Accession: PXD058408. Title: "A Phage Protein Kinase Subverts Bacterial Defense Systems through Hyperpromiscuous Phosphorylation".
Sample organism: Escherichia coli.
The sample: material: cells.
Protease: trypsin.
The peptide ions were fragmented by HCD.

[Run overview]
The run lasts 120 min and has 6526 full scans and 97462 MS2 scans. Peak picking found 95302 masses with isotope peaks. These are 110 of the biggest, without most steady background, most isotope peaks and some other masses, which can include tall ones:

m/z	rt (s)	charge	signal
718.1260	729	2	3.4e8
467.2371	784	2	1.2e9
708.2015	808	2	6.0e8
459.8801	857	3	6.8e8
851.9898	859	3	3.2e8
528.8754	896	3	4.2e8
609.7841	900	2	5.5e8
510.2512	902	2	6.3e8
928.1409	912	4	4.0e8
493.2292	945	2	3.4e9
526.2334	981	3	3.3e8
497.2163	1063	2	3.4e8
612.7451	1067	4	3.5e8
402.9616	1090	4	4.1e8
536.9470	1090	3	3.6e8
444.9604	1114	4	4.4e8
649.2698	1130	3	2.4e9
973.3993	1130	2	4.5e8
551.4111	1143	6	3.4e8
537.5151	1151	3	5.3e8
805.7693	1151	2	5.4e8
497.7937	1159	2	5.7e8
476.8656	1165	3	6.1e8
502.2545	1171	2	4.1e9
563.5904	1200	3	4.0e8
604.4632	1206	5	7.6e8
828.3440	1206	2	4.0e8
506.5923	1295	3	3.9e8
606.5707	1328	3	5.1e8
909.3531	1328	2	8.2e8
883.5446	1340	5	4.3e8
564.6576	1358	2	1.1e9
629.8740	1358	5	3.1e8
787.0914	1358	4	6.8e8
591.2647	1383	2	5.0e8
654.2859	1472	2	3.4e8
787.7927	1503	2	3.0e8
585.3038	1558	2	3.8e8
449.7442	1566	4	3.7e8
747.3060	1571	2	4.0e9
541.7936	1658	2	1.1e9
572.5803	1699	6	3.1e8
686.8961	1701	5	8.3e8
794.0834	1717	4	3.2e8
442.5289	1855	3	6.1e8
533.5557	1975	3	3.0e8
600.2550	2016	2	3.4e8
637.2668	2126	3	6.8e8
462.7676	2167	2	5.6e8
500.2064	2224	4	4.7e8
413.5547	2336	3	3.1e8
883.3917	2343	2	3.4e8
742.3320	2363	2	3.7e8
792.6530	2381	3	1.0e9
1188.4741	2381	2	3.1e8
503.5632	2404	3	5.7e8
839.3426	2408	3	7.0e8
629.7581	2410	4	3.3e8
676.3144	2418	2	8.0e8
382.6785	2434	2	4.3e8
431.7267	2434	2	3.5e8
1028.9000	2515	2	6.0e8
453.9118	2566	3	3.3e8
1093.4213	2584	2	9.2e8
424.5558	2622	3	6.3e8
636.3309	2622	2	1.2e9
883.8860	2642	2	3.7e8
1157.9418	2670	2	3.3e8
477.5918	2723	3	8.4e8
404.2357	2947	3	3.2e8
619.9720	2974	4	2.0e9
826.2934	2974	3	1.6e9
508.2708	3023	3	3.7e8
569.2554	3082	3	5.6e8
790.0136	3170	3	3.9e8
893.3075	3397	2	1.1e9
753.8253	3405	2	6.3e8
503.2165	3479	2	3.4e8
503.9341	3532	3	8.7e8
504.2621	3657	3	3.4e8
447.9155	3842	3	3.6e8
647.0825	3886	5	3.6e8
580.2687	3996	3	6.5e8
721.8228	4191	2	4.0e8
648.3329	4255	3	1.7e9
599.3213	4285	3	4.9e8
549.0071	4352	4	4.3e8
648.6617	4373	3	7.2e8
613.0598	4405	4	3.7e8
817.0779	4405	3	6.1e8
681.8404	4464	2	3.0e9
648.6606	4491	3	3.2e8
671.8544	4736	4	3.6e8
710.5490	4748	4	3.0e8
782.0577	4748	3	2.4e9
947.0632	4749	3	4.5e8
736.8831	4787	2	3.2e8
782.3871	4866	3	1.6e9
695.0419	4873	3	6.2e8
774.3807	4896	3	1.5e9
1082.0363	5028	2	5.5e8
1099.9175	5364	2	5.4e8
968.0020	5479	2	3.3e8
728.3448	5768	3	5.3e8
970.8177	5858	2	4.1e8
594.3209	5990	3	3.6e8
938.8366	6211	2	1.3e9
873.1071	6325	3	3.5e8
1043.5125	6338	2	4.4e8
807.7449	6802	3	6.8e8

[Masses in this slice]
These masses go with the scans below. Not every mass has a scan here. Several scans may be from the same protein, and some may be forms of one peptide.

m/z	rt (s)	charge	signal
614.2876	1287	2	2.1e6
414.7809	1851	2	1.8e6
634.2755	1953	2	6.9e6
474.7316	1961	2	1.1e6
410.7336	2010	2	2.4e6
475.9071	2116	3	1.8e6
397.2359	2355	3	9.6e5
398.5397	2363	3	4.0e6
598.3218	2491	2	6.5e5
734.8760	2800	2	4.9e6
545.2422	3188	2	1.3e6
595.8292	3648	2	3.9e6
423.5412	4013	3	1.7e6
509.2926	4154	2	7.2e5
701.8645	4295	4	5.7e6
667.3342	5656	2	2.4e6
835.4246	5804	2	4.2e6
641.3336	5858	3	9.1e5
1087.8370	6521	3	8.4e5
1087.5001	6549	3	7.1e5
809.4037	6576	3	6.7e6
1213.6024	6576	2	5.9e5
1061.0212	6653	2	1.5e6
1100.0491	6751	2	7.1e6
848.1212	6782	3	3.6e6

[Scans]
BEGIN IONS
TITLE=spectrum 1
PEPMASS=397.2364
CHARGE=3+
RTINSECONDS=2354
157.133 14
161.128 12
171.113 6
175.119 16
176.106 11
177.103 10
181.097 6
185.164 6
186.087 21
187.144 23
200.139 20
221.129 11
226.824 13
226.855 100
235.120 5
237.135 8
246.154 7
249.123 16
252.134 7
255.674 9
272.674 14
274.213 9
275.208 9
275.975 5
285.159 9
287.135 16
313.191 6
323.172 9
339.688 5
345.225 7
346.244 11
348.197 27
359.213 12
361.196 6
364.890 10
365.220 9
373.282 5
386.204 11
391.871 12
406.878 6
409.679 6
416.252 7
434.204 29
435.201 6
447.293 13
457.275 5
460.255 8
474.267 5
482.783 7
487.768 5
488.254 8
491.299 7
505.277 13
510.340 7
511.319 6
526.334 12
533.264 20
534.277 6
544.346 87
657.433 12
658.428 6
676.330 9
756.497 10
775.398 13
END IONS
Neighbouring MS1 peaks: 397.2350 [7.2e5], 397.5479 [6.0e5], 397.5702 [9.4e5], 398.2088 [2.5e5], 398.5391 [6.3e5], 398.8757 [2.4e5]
Peak identities:
- 275.208: y2
- 346.244: y3
- 447.293: y4
- 544.346: y5
- 272.674: y5^2
- 657.433: y6
- 756.497: y7
- 249.123: b2
- 434.204: b4
- 526.334: y5-H2O
- 221.129: a2
- 287.135: internal TGQ
- 386.204: internal TGQV
Proposed peptides:
- FTGQVLPTAKK: 0.99
Protein: 3-hydroxydecanoyl-[acyl-carrier-protein] dehydratase (fabA, P0A6Q4)

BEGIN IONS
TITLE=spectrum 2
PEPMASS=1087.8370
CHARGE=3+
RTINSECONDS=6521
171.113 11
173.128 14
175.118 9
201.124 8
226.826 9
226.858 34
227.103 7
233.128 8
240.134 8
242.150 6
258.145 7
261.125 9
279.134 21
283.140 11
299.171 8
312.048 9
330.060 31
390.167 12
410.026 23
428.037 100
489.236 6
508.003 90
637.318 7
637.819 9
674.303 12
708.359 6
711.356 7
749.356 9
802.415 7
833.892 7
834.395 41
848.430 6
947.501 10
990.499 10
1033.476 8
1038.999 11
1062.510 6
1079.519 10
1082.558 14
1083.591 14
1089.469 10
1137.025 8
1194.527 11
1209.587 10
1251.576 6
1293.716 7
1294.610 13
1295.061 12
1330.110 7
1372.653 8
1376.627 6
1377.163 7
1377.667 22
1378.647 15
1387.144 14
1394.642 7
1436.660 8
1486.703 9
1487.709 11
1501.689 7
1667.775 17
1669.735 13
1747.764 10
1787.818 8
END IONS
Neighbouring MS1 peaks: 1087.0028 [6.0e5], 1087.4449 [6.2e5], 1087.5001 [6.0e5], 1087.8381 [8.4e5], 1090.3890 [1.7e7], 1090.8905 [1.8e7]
Peak identities:
- 175.118: y1
- 848.430: y8
- 947.501: y9
- 1062.510: y10
- 1209.587: y11
- 1372.653: y12
- 1487.709: y13
- 1787.818: y15
- 1137.025: y20^2
- 1194.527: y21^2
- 1330.110: y24^2
- 1387.144: y25^2
- 1436.660: y26^2
- 1033.476: y28^3
- 261.125: b2
- 390.167: b3
- 489.236: b4
- 674.303: b6
- 233.128: a2
Proposed peptides:
- YPEVNASIDGDDVVYHN(deam)YFDVSMAVSTPR: 0.70
Protein: Dihydrolipoyllysine-residue succinyltransferase component of 2-oxoglutarate dehydrogenase complex (sucB, P0AFG7), if the peptide is right

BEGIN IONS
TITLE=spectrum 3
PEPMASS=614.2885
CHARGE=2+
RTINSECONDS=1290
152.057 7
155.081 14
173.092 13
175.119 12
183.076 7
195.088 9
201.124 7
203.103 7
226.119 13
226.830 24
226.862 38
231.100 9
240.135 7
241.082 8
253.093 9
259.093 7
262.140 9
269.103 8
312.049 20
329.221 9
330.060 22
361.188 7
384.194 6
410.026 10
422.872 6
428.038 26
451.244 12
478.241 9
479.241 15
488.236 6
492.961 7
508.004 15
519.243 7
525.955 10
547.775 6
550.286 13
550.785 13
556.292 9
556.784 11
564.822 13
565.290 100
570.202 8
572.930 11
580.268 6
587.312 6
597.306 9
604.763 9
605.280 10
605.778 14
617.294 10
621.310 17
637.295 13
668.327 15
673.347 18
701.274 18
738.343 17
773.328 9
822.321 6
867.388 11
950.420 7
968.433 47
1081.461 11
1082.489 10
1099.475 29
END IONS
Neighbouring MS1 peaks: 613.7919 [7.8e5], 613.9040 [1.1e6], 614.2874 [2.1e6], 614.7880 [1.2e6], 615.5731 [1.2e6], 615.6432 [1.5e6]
Peak identities:
- 262.140: y2
- 580.268: y5
- 637.295: y6
- 738.343: y7
- 867.388: y8
- 968.433: y9
- 1099.475: y10
- 361.188: b3
- 1081.461: b10
- 950.420: y9-H2O
- 605.280: precursor-H2O^2
- 605.778: precursor-NH3^2
Proposed peptides:
- KMTETGGNFDK: 0.99
Protein: 3-hydroxydecanoyl-[acyl-carrier-protein] dehydratase (fabA, P0A6Q4)

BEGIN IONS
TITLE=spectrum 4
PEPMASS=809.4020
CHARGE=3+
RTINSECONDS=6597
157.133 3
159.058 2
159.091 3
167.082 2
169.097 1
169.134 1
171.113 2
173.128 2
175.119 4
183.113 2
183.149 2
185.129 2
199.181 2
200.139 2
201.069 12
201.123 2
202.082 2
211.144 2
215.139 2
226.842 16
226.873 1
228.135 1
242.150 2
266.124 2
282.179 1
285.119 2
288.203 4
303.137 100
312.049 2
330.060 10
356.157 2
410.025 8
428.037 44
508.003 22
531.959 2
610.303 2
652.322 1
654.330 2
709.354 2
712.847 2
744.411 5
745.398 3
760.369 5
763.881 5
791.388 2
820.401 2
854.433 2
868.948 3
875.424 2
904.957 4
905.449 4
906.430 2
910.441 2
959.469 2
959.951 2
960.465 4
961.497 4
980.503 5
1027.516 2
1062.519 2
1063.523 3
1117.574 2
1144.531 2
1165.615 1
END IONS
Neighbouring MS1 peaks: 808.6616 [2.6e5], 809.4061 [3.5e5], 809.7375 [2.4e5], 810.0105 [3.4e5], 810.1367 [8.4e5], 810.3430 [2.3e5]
Peak identities:
- 175.119: y1
- 288.203: y2
- 744.411: y6
- 1117.574: y9
- 854.433: y14^2
- 904.957: y15^2
- 961.497: y16^2
- 202.082: b2
- 285.119: b3-H2O
- 356.157: b4-H2O
Proposed peptides:
- NSTAMLTTFNEVNMKPIMDLR: 0.90
Protein: Dihydrolipoyllysine-residue succinyltransferase component of 2-oxoglutarate dehydrogenase complex (sucB, P0AFG7)

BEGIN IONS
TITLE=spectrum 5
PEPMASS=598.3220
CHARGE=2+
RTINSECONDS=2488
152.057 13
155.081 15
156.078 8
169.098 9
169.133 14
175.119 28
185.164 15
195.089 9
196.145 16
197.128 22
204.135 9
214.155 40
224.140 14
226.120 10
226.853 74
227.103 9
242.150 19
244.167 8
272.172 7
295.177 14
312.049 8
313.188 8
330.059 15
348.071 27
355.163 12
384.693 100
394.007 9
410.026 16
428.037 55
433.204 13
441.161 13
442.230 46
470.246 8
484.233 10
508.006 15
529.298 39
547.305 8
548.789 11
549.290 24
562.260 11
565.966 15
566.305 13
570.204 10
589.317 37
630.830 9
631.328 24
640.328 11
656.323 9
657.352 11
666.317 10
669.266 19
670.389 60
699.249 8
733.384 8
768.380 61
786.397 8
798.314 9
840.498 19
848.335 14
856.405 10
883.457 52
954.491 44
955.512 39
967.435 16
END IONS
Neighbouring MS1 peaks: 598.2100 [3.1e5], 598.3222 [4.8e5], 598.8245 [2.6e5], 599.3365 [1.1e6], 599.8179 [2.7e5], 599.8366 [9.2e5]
Peak identities:
- 529.298: y5
- 657.352: y6
- 786.397: y7
- 883.457: y8
- 442.230: y8^2
- 954.491: y9
- 242.150: b2
- 313.188: b3
- 640.328: y6-NH3
- 224.140: b2-H2O
- 295.177: b3-H2O
- 214.155: a2
- 589.317: precursor-H2O^2
- 355.163: internal PEQ
Proposed peptides:
- QIAPEQPLGDK: 0.99
Protein: Intermembrane phospholipid transport system binding protein MlaC (mlaC, P0ADV7)

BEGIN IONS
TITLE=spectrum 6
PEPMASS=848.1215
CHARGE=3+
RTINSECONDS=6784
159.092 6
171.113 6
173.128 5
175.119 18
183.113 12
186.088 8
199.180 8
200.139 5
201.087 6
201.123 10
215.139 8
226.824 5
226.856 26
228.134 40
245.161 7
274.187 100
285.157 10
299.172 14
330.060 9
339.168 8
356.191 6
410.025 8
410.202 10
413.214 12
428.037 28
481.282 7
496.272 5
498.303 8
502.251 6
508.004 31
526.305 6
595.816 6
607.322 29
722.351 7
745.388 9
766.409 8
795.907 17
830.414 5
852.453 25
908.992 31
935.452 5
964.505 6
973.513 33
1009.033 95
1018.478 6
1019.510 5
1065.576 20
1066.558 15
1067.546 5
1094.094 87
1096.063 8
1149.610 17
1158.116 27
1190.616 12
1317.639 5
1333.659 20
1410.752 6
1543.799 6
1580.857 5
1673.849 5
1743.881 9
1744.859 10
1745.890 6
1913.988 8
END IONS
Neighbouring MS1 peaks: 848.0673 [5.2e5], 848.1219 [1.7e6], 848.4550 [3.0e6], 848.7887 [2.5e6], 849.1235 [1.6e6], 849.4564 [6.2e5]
Peak identities:
- 175.119: y1
- 274.187: y2
- 607.322: y5
- 722.351: y6
- 935.452: y8
- 1333.659: y12
- 745.388: y13^2
- 795.907: y14^2
- 852.453: y15^2
- 908.992: y16^2
- 973.513: y17^2
- 1009.033: y18^2
- 1065.576: y19^2
- 1094.094: y20^2
- 1158.116: y21^2
- 228.134: b3
- 356.191: b4
- 413.214: b5
- 526.305: b6
- 964.505: y17-H2O^2
- 1149.610: y21-NH3^2
- 339.168: b4-NH3
- 200.139: a3
- 498.303: a6
- 171.113: internal AV
- 186.088: internal QG
- 201.087: internal AE
- 215.139: internal IT
- 285.157: internal VQG
- 299.172: internal AVQ
Proposed peptides:
- GAVQGIAELITRPGLMNVDFADVR: 0.99
Protein: Cell division protein FtsZ (ftsZ, P0A9A8)

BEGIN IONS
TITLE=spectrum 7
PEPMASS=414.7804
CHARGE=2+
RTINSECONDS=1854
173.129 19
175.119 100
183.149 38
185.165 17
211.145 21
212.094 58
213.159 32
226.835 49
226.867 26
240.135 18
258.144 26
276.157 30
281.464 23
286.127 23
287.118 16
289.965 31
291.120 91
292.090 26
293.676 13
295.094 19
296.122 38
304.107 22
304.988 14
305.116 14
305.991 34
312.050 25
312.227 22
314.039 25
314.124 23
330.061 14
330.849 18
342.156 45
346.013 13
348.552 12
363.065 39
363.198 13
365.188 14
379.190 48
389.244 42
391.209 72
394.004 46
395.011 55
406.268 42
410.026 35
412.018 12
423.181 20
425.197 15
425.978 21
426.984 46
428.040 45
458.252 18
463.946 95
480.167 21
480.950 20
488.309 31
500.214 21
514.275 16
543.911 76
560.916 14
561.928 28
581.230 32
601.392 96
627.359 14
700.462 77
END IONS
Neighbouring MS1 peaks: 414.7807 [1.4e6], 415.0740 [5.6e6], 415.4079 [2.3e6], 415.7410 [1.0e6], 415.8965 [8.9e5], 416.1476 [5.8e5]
Peak identities:
- 276.157: y2
- 389.244: y3
- 488.309: y4
- 601.392: y5
- 700.462: y6
- 258.144: y2-H2O
- 211.145: b2-NH3
- 406.268: precursor-NH3^2
Proposed peptides:
- KVLVIEK: 0.99
Protein: UDP-galactopyranose mutase (glf, P37747)

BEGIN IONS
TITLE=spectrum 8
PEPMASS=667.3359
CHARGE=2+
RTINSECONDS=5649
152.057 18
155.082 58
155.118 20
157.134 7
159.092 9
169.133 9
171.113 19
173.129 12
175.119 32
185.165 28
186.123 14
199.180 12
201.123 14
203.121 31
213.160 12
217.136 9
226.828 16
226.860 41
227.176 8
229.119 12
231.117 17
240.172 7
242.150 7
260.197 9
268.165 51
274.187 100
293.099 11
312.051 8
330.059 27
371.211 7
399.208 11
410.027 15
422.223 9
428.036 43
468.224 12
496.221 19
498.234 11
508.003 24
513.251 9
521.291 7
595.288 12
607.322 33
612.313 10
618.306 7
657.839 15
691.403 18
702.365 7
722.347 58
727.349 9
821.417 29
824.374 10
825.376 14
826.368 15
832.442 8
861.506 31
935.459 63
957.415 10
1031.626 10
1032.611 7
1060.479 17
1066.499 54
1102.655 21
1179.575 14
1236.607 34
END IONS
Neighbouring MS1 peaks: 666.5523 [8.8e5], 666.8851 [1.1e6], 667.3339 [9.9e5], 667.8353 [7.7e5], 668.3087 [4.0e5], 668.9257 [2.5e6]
Compared with scan 6, this peptide measures about 1208.69 Da lighter. Recurring here: that scan's y1, y2, y5, y6 and y8.
Peak identities:
- 175.119: y1
- 274.187: y2
- 607.322: y5
- 722.347: y6
- 821.417: y7
- 935.459: y8
- 1066.499: y9
- 1179.575: y10
- 1236.607: y11
- 155.082: b2
- 268.165: b3
- 399.208: b4
- 513.251: b5
- 612.313: b6
- 727.349: b7
- 1060.479: b10
- 496.221: b5-NH3
- 595.288: b6-NH3
- 240.172: a3
- 371.211: a4
- 171.113: internal GL
Proposed peptides:
- PGLMNVDFADVR: 0.99
Protein: Cell division protein FtsZ (ftsZ, P0A9A8)

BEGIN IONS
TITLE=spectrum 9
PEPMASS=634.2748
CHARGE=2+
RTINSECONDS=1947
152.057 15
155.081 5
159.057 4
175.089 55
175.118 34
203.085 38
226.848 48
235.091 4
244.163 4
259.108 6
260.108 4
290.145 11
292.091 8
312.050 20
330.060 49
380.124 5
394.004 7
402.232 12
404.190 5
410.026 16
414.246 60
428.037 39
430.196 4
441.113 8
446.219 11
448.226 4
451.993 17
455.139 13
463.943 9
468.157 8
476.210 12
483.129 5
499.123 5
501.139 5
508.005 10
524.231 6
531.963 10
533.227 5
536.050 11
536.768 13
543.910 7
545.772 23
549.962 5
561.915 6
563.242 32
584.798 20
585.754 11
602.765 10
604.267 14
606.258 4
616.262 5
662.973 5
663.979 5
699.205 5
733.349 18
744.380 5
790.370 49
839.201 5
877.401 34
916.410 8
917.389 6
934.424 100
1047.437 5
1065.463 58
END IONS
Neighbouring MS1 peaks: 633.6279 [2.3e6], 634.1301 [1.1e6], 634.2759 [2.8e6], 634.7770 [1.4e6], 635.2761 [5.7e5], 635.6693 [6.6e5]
Peak identities:
- 175.118: y1
- 290.145: y2
- 476.210: y4
- 563.242: y5
- 733.349: y7
- 790.370: y8
- 877.401: y9
- 934.424: y10
- 1065.463: y11
- 203.085: b2
- 430.196: y9-H2O^2
- 916.410: y10-H2O
- 917.389: y10-NH3
- 524.231: y11-H2O^2
- 616.262: b7-H2O
- 175.089: a2
Proposed peptides:
- AMMGSGVASGEDR: 0.99
Protein: Cell division protein FtsZ (ftsZ, P0A9A8)

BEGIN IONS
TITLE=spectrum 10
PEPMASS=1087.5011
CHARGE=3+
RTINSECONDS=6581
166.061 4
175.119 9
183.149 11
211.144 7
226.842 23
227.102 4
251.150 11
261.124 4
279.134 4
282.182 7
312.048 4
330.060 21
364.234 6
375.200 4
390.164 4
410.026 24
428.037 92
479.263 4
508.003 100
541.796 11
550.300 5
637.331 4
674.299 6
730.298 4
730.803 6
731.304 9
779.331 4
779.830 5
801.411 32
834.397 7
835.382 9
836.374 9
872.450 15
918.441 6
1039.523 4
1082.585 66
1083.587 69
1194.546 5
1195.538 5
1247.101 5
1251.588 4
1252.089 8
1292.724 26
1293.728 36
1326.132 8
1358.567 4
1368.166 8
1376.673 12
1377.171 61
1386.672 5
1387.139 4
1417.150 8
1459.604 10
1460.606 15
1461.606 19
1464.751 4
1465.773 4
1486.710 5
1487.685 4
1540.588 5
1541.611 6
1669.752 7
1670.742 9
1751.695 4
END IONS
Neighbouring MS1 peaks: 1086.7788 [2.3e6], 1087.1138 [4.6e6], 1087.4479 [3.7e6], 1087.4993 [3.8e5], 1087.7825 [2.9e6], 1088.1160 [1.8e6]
Peak identities:
- 175.119: y1
- 1486.710: y13
- 261.124: b2
- 390.164: b3
- 1358.567: b13-NH3
Proposed peptides:
- YPEVNASIDGDDVVYHNYFDVSMAVSTPR: 0.60
Protein: Dihydrolipoyllysine-residue succinyltransferase component of 2-oxoglutarate dehydrogenase complex (sucB, P0AFG7), if the peptide is right

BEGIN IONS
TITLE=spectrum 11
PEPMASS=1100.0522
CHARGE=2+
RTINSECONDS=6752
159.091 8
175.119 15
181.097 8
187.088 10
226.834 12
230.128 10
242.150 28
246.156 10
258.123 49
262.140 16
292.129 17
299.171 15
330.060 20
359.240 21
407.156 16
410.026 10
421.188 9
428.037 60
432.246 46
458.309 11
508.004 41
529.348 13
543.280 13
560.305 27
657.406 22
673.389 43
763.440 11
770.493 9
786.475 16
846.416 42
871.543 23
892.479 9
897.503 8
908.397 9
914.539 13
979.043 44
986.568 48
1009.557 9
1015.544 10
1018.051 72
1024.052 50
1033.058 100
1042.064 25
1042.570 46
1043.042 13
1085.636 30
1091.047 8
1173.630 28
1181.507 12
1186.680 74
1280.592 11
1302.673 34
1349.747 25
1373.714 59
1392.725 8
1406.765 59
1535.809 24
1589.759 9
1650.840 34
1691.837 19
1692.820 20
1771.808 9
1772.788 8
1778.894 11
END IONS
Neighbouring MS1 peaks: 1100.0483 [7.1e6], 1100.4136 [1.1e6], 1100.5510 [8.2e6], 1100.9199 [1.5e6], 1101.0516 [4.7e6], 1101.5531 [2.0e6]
Peak identities:
- 175.119: y1
- 246.156: y2
- 359.240: y3
- 458.309: y4
- 529.348: y5
- 657.406: y6
- 770.493: y7
- 871.543: y8
- 986.568: y9
- 1085.636: y10
- 1186.680: y11
- 1349.747: y12
- 1406.765: y13
- 1535.809: y14
- 1650.840: y15
- 1778.894: y16
- 258.123: b2
- 421.188: b3
- 230.128: a2
- 1091.047: precursor-H2O^2
- 299.171: internal QAV
- 407.156: internal YQD
- 159.091: immonium W
Proposed peptides:
- AWYQDEGYTVDTIQAVLAR: 0.90
Protein: Glycine--tRNA ligase beta subunit (glyS, P00961)

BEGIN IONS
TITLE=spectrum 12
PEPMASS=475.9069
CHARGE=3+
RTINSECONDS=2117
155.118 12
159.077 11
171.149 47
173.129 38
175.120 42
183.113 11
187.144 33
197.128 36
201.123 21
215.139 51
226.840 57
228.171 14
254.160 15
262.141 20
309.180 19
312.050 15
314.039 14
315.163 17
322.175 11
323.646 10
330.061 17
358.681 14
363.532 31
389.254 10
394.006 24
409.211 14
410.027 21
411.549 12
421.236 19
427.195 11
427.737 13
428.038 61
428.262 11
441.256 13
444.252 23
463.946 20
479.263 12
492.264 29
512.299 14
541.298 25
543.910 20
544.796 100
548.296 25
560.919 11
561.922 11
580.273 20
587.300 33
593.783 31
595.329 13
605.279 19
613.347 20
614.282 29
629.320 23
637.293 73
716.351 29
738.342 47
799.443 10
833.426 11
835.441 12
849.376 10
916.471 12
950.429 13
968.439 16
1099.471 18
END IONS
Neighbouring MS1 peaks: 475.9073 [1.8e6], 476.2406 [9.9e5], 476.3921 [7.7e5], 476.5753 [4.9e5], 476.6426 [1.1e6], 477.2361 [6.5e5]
Against scan 3, the neutral mass is about 198.14 Da heavier. Recurring here: that scan's y2, y5, y6, y7, y9 and y10.
Peak identities:
- 262.141: y2
- 409.211: y3
- 580.273: y5
- 637.293: y6
- 738.342: y7
- 968.439: y9
- 1099.471: y10
- 614.282: y11^2
- 849.376: y8-H2O
- 950.429: y9-H2O
- 605.279: y11-H2O^2
- 155.118: b3-H2O^2
- 441.256: b4-NH3
- 171.149: a2
Proposed peptides:
- VVKMTETGGNFDK: 0.99
Protein: 3-hydroxydecanoyl-[acyl-carrier-protein] dehydratase (fabA, P0A6Q4)

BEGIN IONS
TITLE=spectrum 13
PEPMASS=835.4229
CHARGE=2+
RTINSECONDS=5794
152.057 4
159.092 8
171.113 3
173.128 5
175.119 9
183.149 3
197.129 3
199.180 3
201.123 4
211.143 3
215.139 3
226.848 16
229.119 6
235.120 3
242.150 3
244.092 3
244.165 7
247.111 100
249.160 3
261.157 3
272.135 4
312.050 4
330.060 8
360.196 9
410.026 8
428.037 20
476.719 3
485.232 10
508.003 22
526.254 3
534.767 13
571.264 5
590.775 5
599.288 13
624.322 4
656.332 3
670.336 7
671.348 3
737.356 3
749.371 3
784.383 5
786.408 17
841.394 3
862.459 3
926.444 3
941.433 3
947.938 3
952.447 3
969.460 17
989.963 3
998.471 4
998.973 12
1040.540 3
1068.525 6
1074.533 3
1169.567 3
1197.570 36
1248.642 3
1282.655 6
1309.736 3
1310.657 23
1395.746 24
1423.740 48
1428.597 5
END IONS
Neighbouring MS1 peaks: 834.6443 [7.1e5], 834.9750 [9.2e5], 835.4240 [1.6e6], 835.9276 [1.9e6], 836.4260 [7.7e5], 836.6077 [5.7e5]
Peak identities:
- 247.111: y2
- 360.196: y3
- 272.135: b2
- 571.264: b5
- 670.336: b6
- 784.383: b7
- 841.394: b8
- 969.460: b9
- 485.232: b9^2
- 1068.525: b10
- 534.767: b10^2
- 1197.570: b11
- 599.288: b11^2
- 1310.657: b12
- 1423.740: b13
- 476.719: b9-NH3^2
- 526.254: b10-NH3^2
- 590.775: b11-NH3^2
- 1169.567: a11
- 1282.655: a12
- 1395.746: a13
- 171.113: internal AV
- 183.149: internal LP-CO
- 201.123: internal VE-CO
- 211.143: internal LP
- 229.119: internal VE
Proposed peptides:
- DRPMAVNGQVEILPM: 0.99
Protein: Dihydrolipoyllysine-residue succinyltransferase component of 2-oxoglutarate dehydrogenase complex (sucB, P0AFG7)

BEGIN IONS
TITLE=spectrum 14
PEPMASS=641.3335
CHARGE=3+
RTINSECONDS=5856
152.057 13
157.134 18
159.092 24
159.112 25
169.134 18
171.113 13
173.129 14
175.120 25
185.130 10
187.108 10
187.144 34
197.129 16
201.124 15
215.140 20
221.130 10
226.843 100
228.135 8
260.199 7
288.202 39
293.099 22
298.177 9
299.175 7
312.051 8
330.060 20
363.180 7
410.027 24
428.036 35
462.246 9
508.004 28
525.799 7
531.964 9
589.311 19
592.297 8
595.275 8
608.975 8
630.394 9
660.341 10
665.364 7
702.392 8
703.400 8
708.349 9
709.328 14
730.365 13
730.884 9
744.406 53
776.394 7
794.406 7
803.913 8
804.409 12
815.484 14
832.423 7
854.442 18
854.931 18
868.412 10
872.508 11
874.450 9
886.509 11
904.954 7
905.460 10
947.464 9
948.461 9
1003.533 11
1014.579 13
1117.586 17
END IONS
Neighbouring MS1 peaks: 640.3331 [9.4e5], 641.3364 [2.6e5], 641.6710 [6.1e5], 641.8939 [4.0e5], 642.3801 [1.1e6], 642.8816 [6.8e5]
Compared with scan 4, this peptide measures about 504.21 Da lighter. The peaks in common include scan 4's y1, y2, y6, y9, y14^2 and y15^2.
Peak identities:
- 175.120: y1
- 288.202: y2
- 744.406: y6
- 872.508: y7
- 1003.533: y8
- 1117.586: y9
- 730.365: y12^2
- 803.913: y13^2
- 854.442: y14^2
- 904.954: y15^2
- 215.140: b2
- 874.450: b15^2
- 197.129: b2-H2O
- 298.177: b3-H2O
- 187.144: a2
- 804.409: y13^2+i
- 905.460: y15^2+i
Proposed peptides:
- LTTFNEVNMKPIMDLR: 0.99
Protein: Dihydrolipoyllysine-residue succinyltransferase component of 2-oxoglutarate dehydrogenase complex (sucB, P0AFG7)

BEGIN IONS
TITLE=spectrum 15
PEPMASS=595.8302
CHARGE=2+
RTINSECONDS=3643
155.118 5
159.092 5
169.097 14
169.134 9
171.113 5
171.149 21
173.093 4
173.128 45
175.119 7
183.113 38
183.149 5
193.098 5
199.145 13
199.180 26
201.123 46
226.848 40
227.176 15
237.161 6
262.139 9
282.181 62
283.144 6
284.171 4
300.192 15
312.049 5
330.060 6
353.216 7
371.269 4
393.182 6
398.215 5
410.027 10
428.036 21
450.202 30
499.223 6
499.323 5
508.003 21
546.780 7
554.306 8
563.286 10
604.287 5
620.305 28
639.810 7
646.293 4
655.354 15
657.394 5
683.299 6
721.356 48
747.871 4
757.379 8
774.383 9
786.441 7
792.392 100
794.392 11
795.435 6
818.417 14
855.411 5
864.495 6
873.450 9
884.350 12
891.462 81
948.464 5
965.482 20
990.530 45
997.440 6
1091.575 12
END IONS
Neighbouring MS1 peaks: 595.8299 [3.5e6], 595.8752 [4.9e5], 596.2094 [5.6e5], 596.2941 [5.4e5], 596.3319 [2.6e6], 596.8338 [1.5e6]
Peak identities:
- 262.139: y2
- 393.182: y3
- 450.202: y4
- 563.286: y5
- 620.305: y6
- 721.356: y7
- 792.392: y8
- 891.462: y9
- 990.530: y10
- 1091.575: y11
- 201.123: b2
- 300.192: b3
- 774.383: y8-H2O
- 873.450: y9-H2O
- 183.113: b2-H2O
- 282.181: b3-H2O
- 173.128: a2
- 171.113: internal VA
- 171.149: internal VV-CO
- 173.093: internal AT
- 199.145: internal VV
Proposed peptides:
- VTVVATGIGMDK: 0.99
Protein: Cell division protein FtsZ (ftsZ, P0A9A8)

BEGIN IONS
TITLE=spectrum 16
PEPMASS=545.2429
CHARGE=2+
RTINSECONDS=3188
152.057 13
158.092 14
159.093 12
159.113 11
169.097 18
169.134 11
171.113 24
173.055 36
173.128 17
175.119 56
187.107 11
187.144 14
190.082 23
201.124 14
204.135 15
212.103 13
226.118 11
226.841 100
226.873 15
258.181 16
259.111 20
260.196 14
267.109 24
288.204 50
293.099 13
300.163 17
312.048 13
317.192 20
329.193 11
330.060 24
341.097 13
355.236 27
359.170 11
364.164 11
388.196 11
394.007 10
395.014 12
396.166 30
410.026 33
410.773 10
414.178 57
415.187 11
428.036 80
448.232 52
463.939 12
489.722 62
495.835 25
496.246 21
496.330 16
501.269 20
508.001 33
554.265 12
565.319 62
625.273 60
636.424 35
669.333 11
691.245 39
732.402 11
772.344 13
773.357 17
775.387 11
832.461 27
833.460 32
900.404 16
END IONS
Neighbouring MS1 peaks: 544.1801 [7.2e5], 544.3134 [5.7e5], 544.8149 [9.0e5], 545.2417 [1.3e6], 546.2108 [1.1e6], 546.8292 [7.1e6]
Peak identities:
- 190.082: y2
- 267.109: b2
- 414.178: b3
- 625.273: b5
- 772.344: b6
- 900.404: b7
- 173.055: y2-NH3
- 396.166: b3-H2O
Proposed peptides:
- HEFPNFQGN: 0.98
Protein: UDP-galactopyranose mutase (glf, P37747)

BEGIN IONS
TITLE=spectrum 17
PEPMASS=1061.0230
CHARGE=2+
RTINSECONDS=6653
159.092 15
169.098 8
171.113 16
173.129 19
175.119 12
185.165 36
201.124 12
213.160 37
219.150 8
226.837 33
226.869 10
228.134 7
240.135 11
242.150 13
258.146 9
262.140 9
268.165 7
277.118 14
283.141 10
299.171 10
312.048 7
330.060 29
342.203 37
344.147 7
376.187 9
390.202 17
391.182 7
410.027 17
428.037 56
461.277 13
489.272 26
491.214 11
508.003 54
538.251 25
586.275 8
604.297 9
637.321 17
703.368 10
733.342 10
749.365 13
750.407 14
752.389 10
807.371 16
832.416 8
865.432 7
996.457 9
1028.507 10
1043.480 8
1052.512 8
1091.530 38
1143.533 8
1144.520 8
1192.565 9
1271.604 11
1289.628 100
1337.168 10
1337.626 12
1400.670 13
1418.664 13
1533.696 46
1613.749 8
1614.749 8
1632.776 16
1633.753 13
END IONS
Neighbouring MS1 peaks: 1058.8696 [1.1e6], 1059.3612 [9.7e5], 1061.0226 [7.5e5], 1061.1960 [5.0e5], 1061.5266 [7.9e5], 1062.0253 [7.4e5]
Peak identities:
- 262.140: y2
- 391.182: y3
- 538.251: y4
- 637.321: y5
- 750.407: y6
- 865.432: y7
- 1091.530: y9
- 1192.565: y10
- 1289.628: y11
- 1418.664: y12
- 1533.696: y13
- 1632.776: y14
- 213.160: b2
- 342.203: b3
- 489.272: b4
- 703.368: b6
- 832.416: b7
- 1400.670: y12-H2O
- 1614.749: y14-H2O
- 185.165: a2
- 461.277: a4
- 1052.512: precursor-NH3^2
- 277.118: internal EF
- 344.147: internal VDE
- 376.187: internal EFV
- 390.202: internal LEF
- 491.214: internal EFVD
Proposed peptides:
- VLEFVDEPTPEDIVFEDK: 0.99
Protein: Iron-binding protein IscA (iscA, P0AAD0)

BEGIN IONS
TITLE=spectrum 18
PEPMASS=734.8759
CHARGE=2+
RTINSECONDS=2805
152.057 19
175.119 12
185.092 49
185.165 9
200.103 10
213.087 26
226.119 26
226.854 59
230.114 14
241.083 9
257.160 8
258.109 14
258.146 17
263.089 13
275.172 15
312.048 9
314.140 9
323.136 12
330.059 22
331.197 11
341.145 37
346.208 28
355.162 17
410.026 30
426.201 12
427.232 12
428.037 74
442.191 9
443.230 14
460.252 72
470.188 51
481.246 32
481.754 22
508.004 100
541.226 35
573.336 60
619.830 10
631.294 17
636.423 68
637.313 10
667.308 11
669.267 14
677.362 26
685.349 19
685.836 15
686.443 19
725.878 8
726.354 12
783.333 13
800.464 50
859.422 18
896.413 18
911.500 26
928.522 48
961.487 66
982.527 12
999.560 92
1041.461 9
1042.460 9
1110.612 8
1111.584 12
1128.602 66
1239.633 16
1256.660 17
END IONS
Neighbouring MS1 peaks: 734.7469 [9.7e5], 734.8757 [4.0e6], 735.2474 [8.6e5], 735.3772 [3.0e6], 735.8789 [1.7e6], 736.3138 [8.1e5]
Peak identities:
- 275.172: y2
- 346.208: y3
- 460.252: y4
- 573.336: y5
- 800.464: y7
- 928.522: y8
- 999.560: y9
- 1128.602: y10
- 1256.660: y11
- 677.362: y12^2
- 213.087: b2
- 341.145: b3
- 470.188: b4
- 541.226: b5
- 783.333: b7
- 896.413: b8
- 257.160: y2-H2O
- 258.146: y2-NH3
- 443.230: y4-NH3
- 911.500: y8-NH3
- 982.527: y9-NH3
- 1111.584: y10-NH3
- 1239.633: y11-NH3
- 619.830: y11-H2O^2
- 323.136: b3-H2O
- 185.092: a2
- 442.191: a4
- 726.354: precursor-NH3^2
- 200.103: internal AQ
- 226.119: internal PQ
- 230.114: internal QE-CO
- 258.109: internal QE
- 355.162: internal PQE
- 426.201: internal PQEA
- 427.232: internal AQNI
Proposed peptides:
- DPQEAQNIINAQK: 0.99
Protein: UDP-galactopyranose mutase (glf, P37747)

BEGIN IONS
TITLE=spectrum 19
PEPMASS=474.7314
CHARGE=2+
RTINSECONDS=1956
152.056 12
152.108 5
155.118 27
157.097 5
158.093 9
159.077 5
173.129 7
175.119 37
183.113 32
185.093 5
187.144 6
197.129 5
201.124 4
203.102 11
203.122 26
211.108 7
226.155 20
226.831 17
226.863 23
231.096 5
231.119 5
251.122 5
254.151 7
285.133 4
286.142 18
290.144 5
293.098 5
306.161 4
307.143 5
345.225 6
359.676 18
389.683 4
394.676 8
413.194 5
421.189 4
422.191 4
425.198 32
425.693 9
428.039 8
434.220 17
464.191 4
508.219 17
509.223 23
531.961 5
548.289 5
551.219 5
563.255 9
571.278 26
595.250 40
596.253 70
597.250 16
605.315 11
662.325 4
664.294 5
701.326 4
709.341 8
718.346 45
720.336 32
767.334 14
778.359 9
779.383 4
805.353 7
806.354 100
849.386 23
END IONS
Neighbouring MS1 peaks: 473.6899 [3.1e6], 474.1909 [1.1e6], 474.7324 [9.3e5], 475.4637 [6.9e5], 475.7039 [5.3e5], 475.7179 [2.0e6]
Peak identities:
- 175.119: y1
- 306.161: y2
- 434.220: y3
- 571.278: y4
- 286.142: y4^2
- 718.346: y5
- 359.676: y5^2
- 849.386: y6
- 425.198: y6^2
- 231.119: b2
- 158.093: y1-NH3
- 701.326: y5-NH3
- 203.122: a2
- 413.194: internal FHQ
Proposed peptides:
- VMFHQMR: 0.99
Protein: Quinoprotein glucose dehydrogenase (gcd, P15877)

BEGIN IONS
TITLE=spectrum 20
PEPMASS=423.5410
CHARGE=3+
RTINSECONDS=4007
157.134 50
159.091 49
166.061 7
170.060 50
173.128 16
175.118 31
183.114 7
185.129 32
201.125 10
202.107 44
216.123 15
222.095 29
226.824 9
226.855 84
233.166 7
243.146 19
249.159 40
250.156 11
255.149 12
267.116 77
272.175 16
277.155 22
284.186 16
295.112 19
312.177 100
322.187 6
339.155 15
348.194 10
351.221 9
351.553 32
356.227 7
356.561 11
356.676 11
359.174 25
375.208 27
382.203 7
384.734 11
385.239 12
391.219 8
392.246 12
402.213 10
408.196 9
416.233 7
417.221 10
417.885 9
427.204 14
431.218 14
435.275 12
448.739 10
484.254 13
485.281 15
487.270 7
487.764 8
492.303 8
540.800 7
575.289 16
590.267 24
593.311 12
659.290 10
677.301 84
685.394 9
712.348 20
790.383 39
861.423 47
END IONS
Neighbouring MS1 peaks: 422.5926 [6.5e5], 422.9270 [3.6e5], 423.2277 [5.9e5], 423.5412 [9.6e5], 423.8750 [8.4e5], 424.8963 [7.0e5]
Peak identities:
- 175.118: y1
- 312.177: y2
- 427.204: y3
- 590.267: y4
- 677.301: y5
- 339.155: y5^2
- 790.383: y6
- 861.423: y7
- 431.218: y7^2
- 487.764: y8^2
- 295.112: b2
- 408.196: b3
- 659.290: y5-H2O
- 267.116: a2
- 348.194: internal YLA
Proposed peptides:
- MYLALSYDHR: 0.99
Protein: Dihydrolipoyllysine-residue succinyltransferase component of 2-oxoglutarate dehydrogenase complex (sucB, P0AFG7)

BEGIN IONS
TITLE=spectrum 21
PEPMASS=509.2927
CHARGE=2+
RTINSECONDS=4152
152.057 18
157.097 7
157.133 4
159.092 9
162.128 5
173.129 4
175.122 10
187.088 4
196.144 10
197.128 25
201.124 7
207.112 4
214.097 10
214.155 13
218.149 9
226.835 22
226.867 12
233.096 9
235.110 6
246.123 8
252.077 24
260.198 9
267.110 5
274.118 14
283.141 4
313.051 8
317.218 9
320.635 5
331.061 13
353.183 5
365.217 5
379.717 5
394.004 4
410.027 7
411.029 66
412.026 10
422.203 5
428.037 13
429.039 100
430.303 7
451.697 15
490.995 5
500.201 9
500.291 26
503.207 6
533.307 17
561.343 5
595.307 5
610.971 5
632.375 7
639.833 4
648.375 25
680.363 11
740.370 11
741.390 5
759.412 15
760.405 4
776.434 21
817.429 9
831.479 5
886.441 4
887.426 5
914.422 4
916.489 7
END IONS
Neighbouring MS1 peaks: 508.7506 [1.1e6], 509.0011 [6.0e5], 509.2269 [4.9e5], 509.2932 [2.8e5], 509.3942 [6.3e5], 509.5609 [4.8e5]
Peak identities:
- 260.198: y2
- 317.218: y3
- 648.375: y6
- 776.434: y7
- 759.412: y7-NH3
- 353.183: b3-NH3
- 740.370: b7-H2O
- 214.155: a2
- 500.291: precursor-H2O^2
Proposed peptides:
- QLQIAM(ox)GLK: 0.98
Protein: Glycogen synthase (glgA, P0A6V0)

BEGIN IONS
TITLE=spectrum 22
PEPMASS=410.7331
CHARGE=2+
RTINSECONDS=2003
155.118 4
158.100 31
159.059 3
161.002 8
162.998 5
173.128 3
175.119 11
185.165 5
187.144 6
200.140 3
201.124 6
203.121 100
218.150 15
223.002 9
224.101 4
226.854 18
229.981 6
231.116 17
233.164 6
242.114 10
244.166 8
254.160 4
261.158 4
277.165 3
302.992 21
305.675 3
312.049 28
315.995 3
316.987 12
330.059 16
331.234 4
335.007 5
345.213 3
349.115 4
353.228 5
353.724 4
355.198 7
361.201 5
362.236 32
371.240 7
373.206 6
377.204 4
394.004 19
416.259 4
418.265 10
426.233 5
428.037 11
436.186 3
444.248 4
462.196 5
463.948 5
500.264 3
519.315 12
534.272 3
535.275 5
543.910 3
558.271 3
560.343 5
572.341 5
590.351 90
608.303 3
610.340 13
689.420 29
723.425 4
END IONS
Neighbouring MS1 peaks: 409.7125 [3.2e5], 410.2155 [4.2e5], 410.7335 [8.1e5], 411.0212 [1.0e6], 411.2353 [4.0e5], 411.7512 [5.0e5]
Peak identities:
- 218.150: y2
- 331.234: y3
- 418.265: y4
- 519.315: y5
- 590.351: y6
- 689.420: y7
- 345.213: y7^2
- 231.116: b2
- 200.140: y2-H2O
- 201.124: y2-NH3
- 572.341: y6-H2O
- 203.121: a2
- 373.206: internal ATSL
Proposed peptides:
- MVATSLAK: 0.99
Protein: Glycine--tRNA ligase beta subunit (glyS, P00961)

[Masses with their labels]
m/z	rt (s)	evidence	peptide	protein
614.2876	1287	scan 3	KMTETGGNFDK	fabA
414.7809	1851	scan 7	KVLVIEK	glf
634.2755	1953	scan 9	AMMGSGVASGEDR	ftsZ
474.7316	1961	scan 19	VMFHQMR	gcd
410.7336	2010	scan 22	MVATSLAK	glyS
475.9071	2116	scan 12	VVKMTETGGNFDK	fabA
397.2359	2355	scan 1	FTGQVLPTAKK	fabA
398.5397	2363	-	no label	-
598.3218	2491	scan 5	QIAPEQPLGDK	mlaC
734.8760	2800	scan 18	DPQEAQNIINAQK	glf
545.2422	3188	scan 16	HEFPNFQGN	glf
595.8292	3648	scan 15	VTVVATGIGMDK	ftsZ
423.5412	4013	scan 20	MYLALSYDHR	sucB
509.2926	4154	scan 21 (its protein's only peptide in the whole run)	QLQIAM(ox)GLK	glgA (rests on one peptide)
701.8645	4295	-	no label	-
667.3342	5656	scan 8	PGLMNVDFADVR	ftsZ
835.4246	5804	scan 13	DRPMAVNGQVEILPM	sucB
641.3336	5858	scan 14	LTTFNEVNMKPIMDLR	sucB
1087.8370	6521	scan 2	YPEVNASIDGDDVVYHN(deam)YFDVSMAVSTPR (uncertain)	sucB, if the peptide is right
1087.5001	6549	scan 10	YPEVNASIDGDDVVYHNYFDVSMAVSTPR (uncertain)	sucB, if the peptide is right
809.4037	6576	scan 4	NSTAMLTTFNEVNMKPIMDLR	sucB
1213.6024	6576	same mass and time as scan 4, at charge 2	NSTAMLTTFNEVNMKPIMDLR	sucB
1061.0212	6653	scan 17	VLEFVDEPTPEDIVFEDK	iscA
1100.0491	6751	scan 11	AWYQDEGYTVDTIQAVLAR	glyS
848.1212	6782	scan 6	GAVQGIAELITRPGLMNVDFADVR	ftsZ

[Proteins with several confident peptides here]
- Scans 1, 3 and 12: 3 peptides of 3-hydroxydecanoyl-[acyl-carrier-protein] dehydratase (fabA, P0A6Q4). These scans cover residues 40-52 and 114-124 of its 172 residues.
- Scans 4, 13, 14 and 20: 4 peptides of Dihydrolipoyllysine-residue succinyltransferase component of 2-oxoglutarate dehydrogenase complex (sucB, P0AFG7). These scans cover residues 197-217 and 353-377 of its 405 residues. Scans 2 and 10 may belong here too.
- Scans 6, 8, 9 and 15: 4 peptides of Cell division protein FtsZ (ftsZ, P0A9A8). These scans cover residues 191-214, 223-235 and 308-319 of its 383 residues.
- Scans 7, 16 and 18: 3 peptides of UDP-galactopyranose mutase (glf, P37747). These scans cover residues 26-32, 108-120 and 256-264 of its 367 residues.
- Scans 11 and 22: 2 peptides of Glycine--tRNA ligase beta subunit (glyS, P00961). These scans cover residues 134-141 and 534-552 of its 689 residues.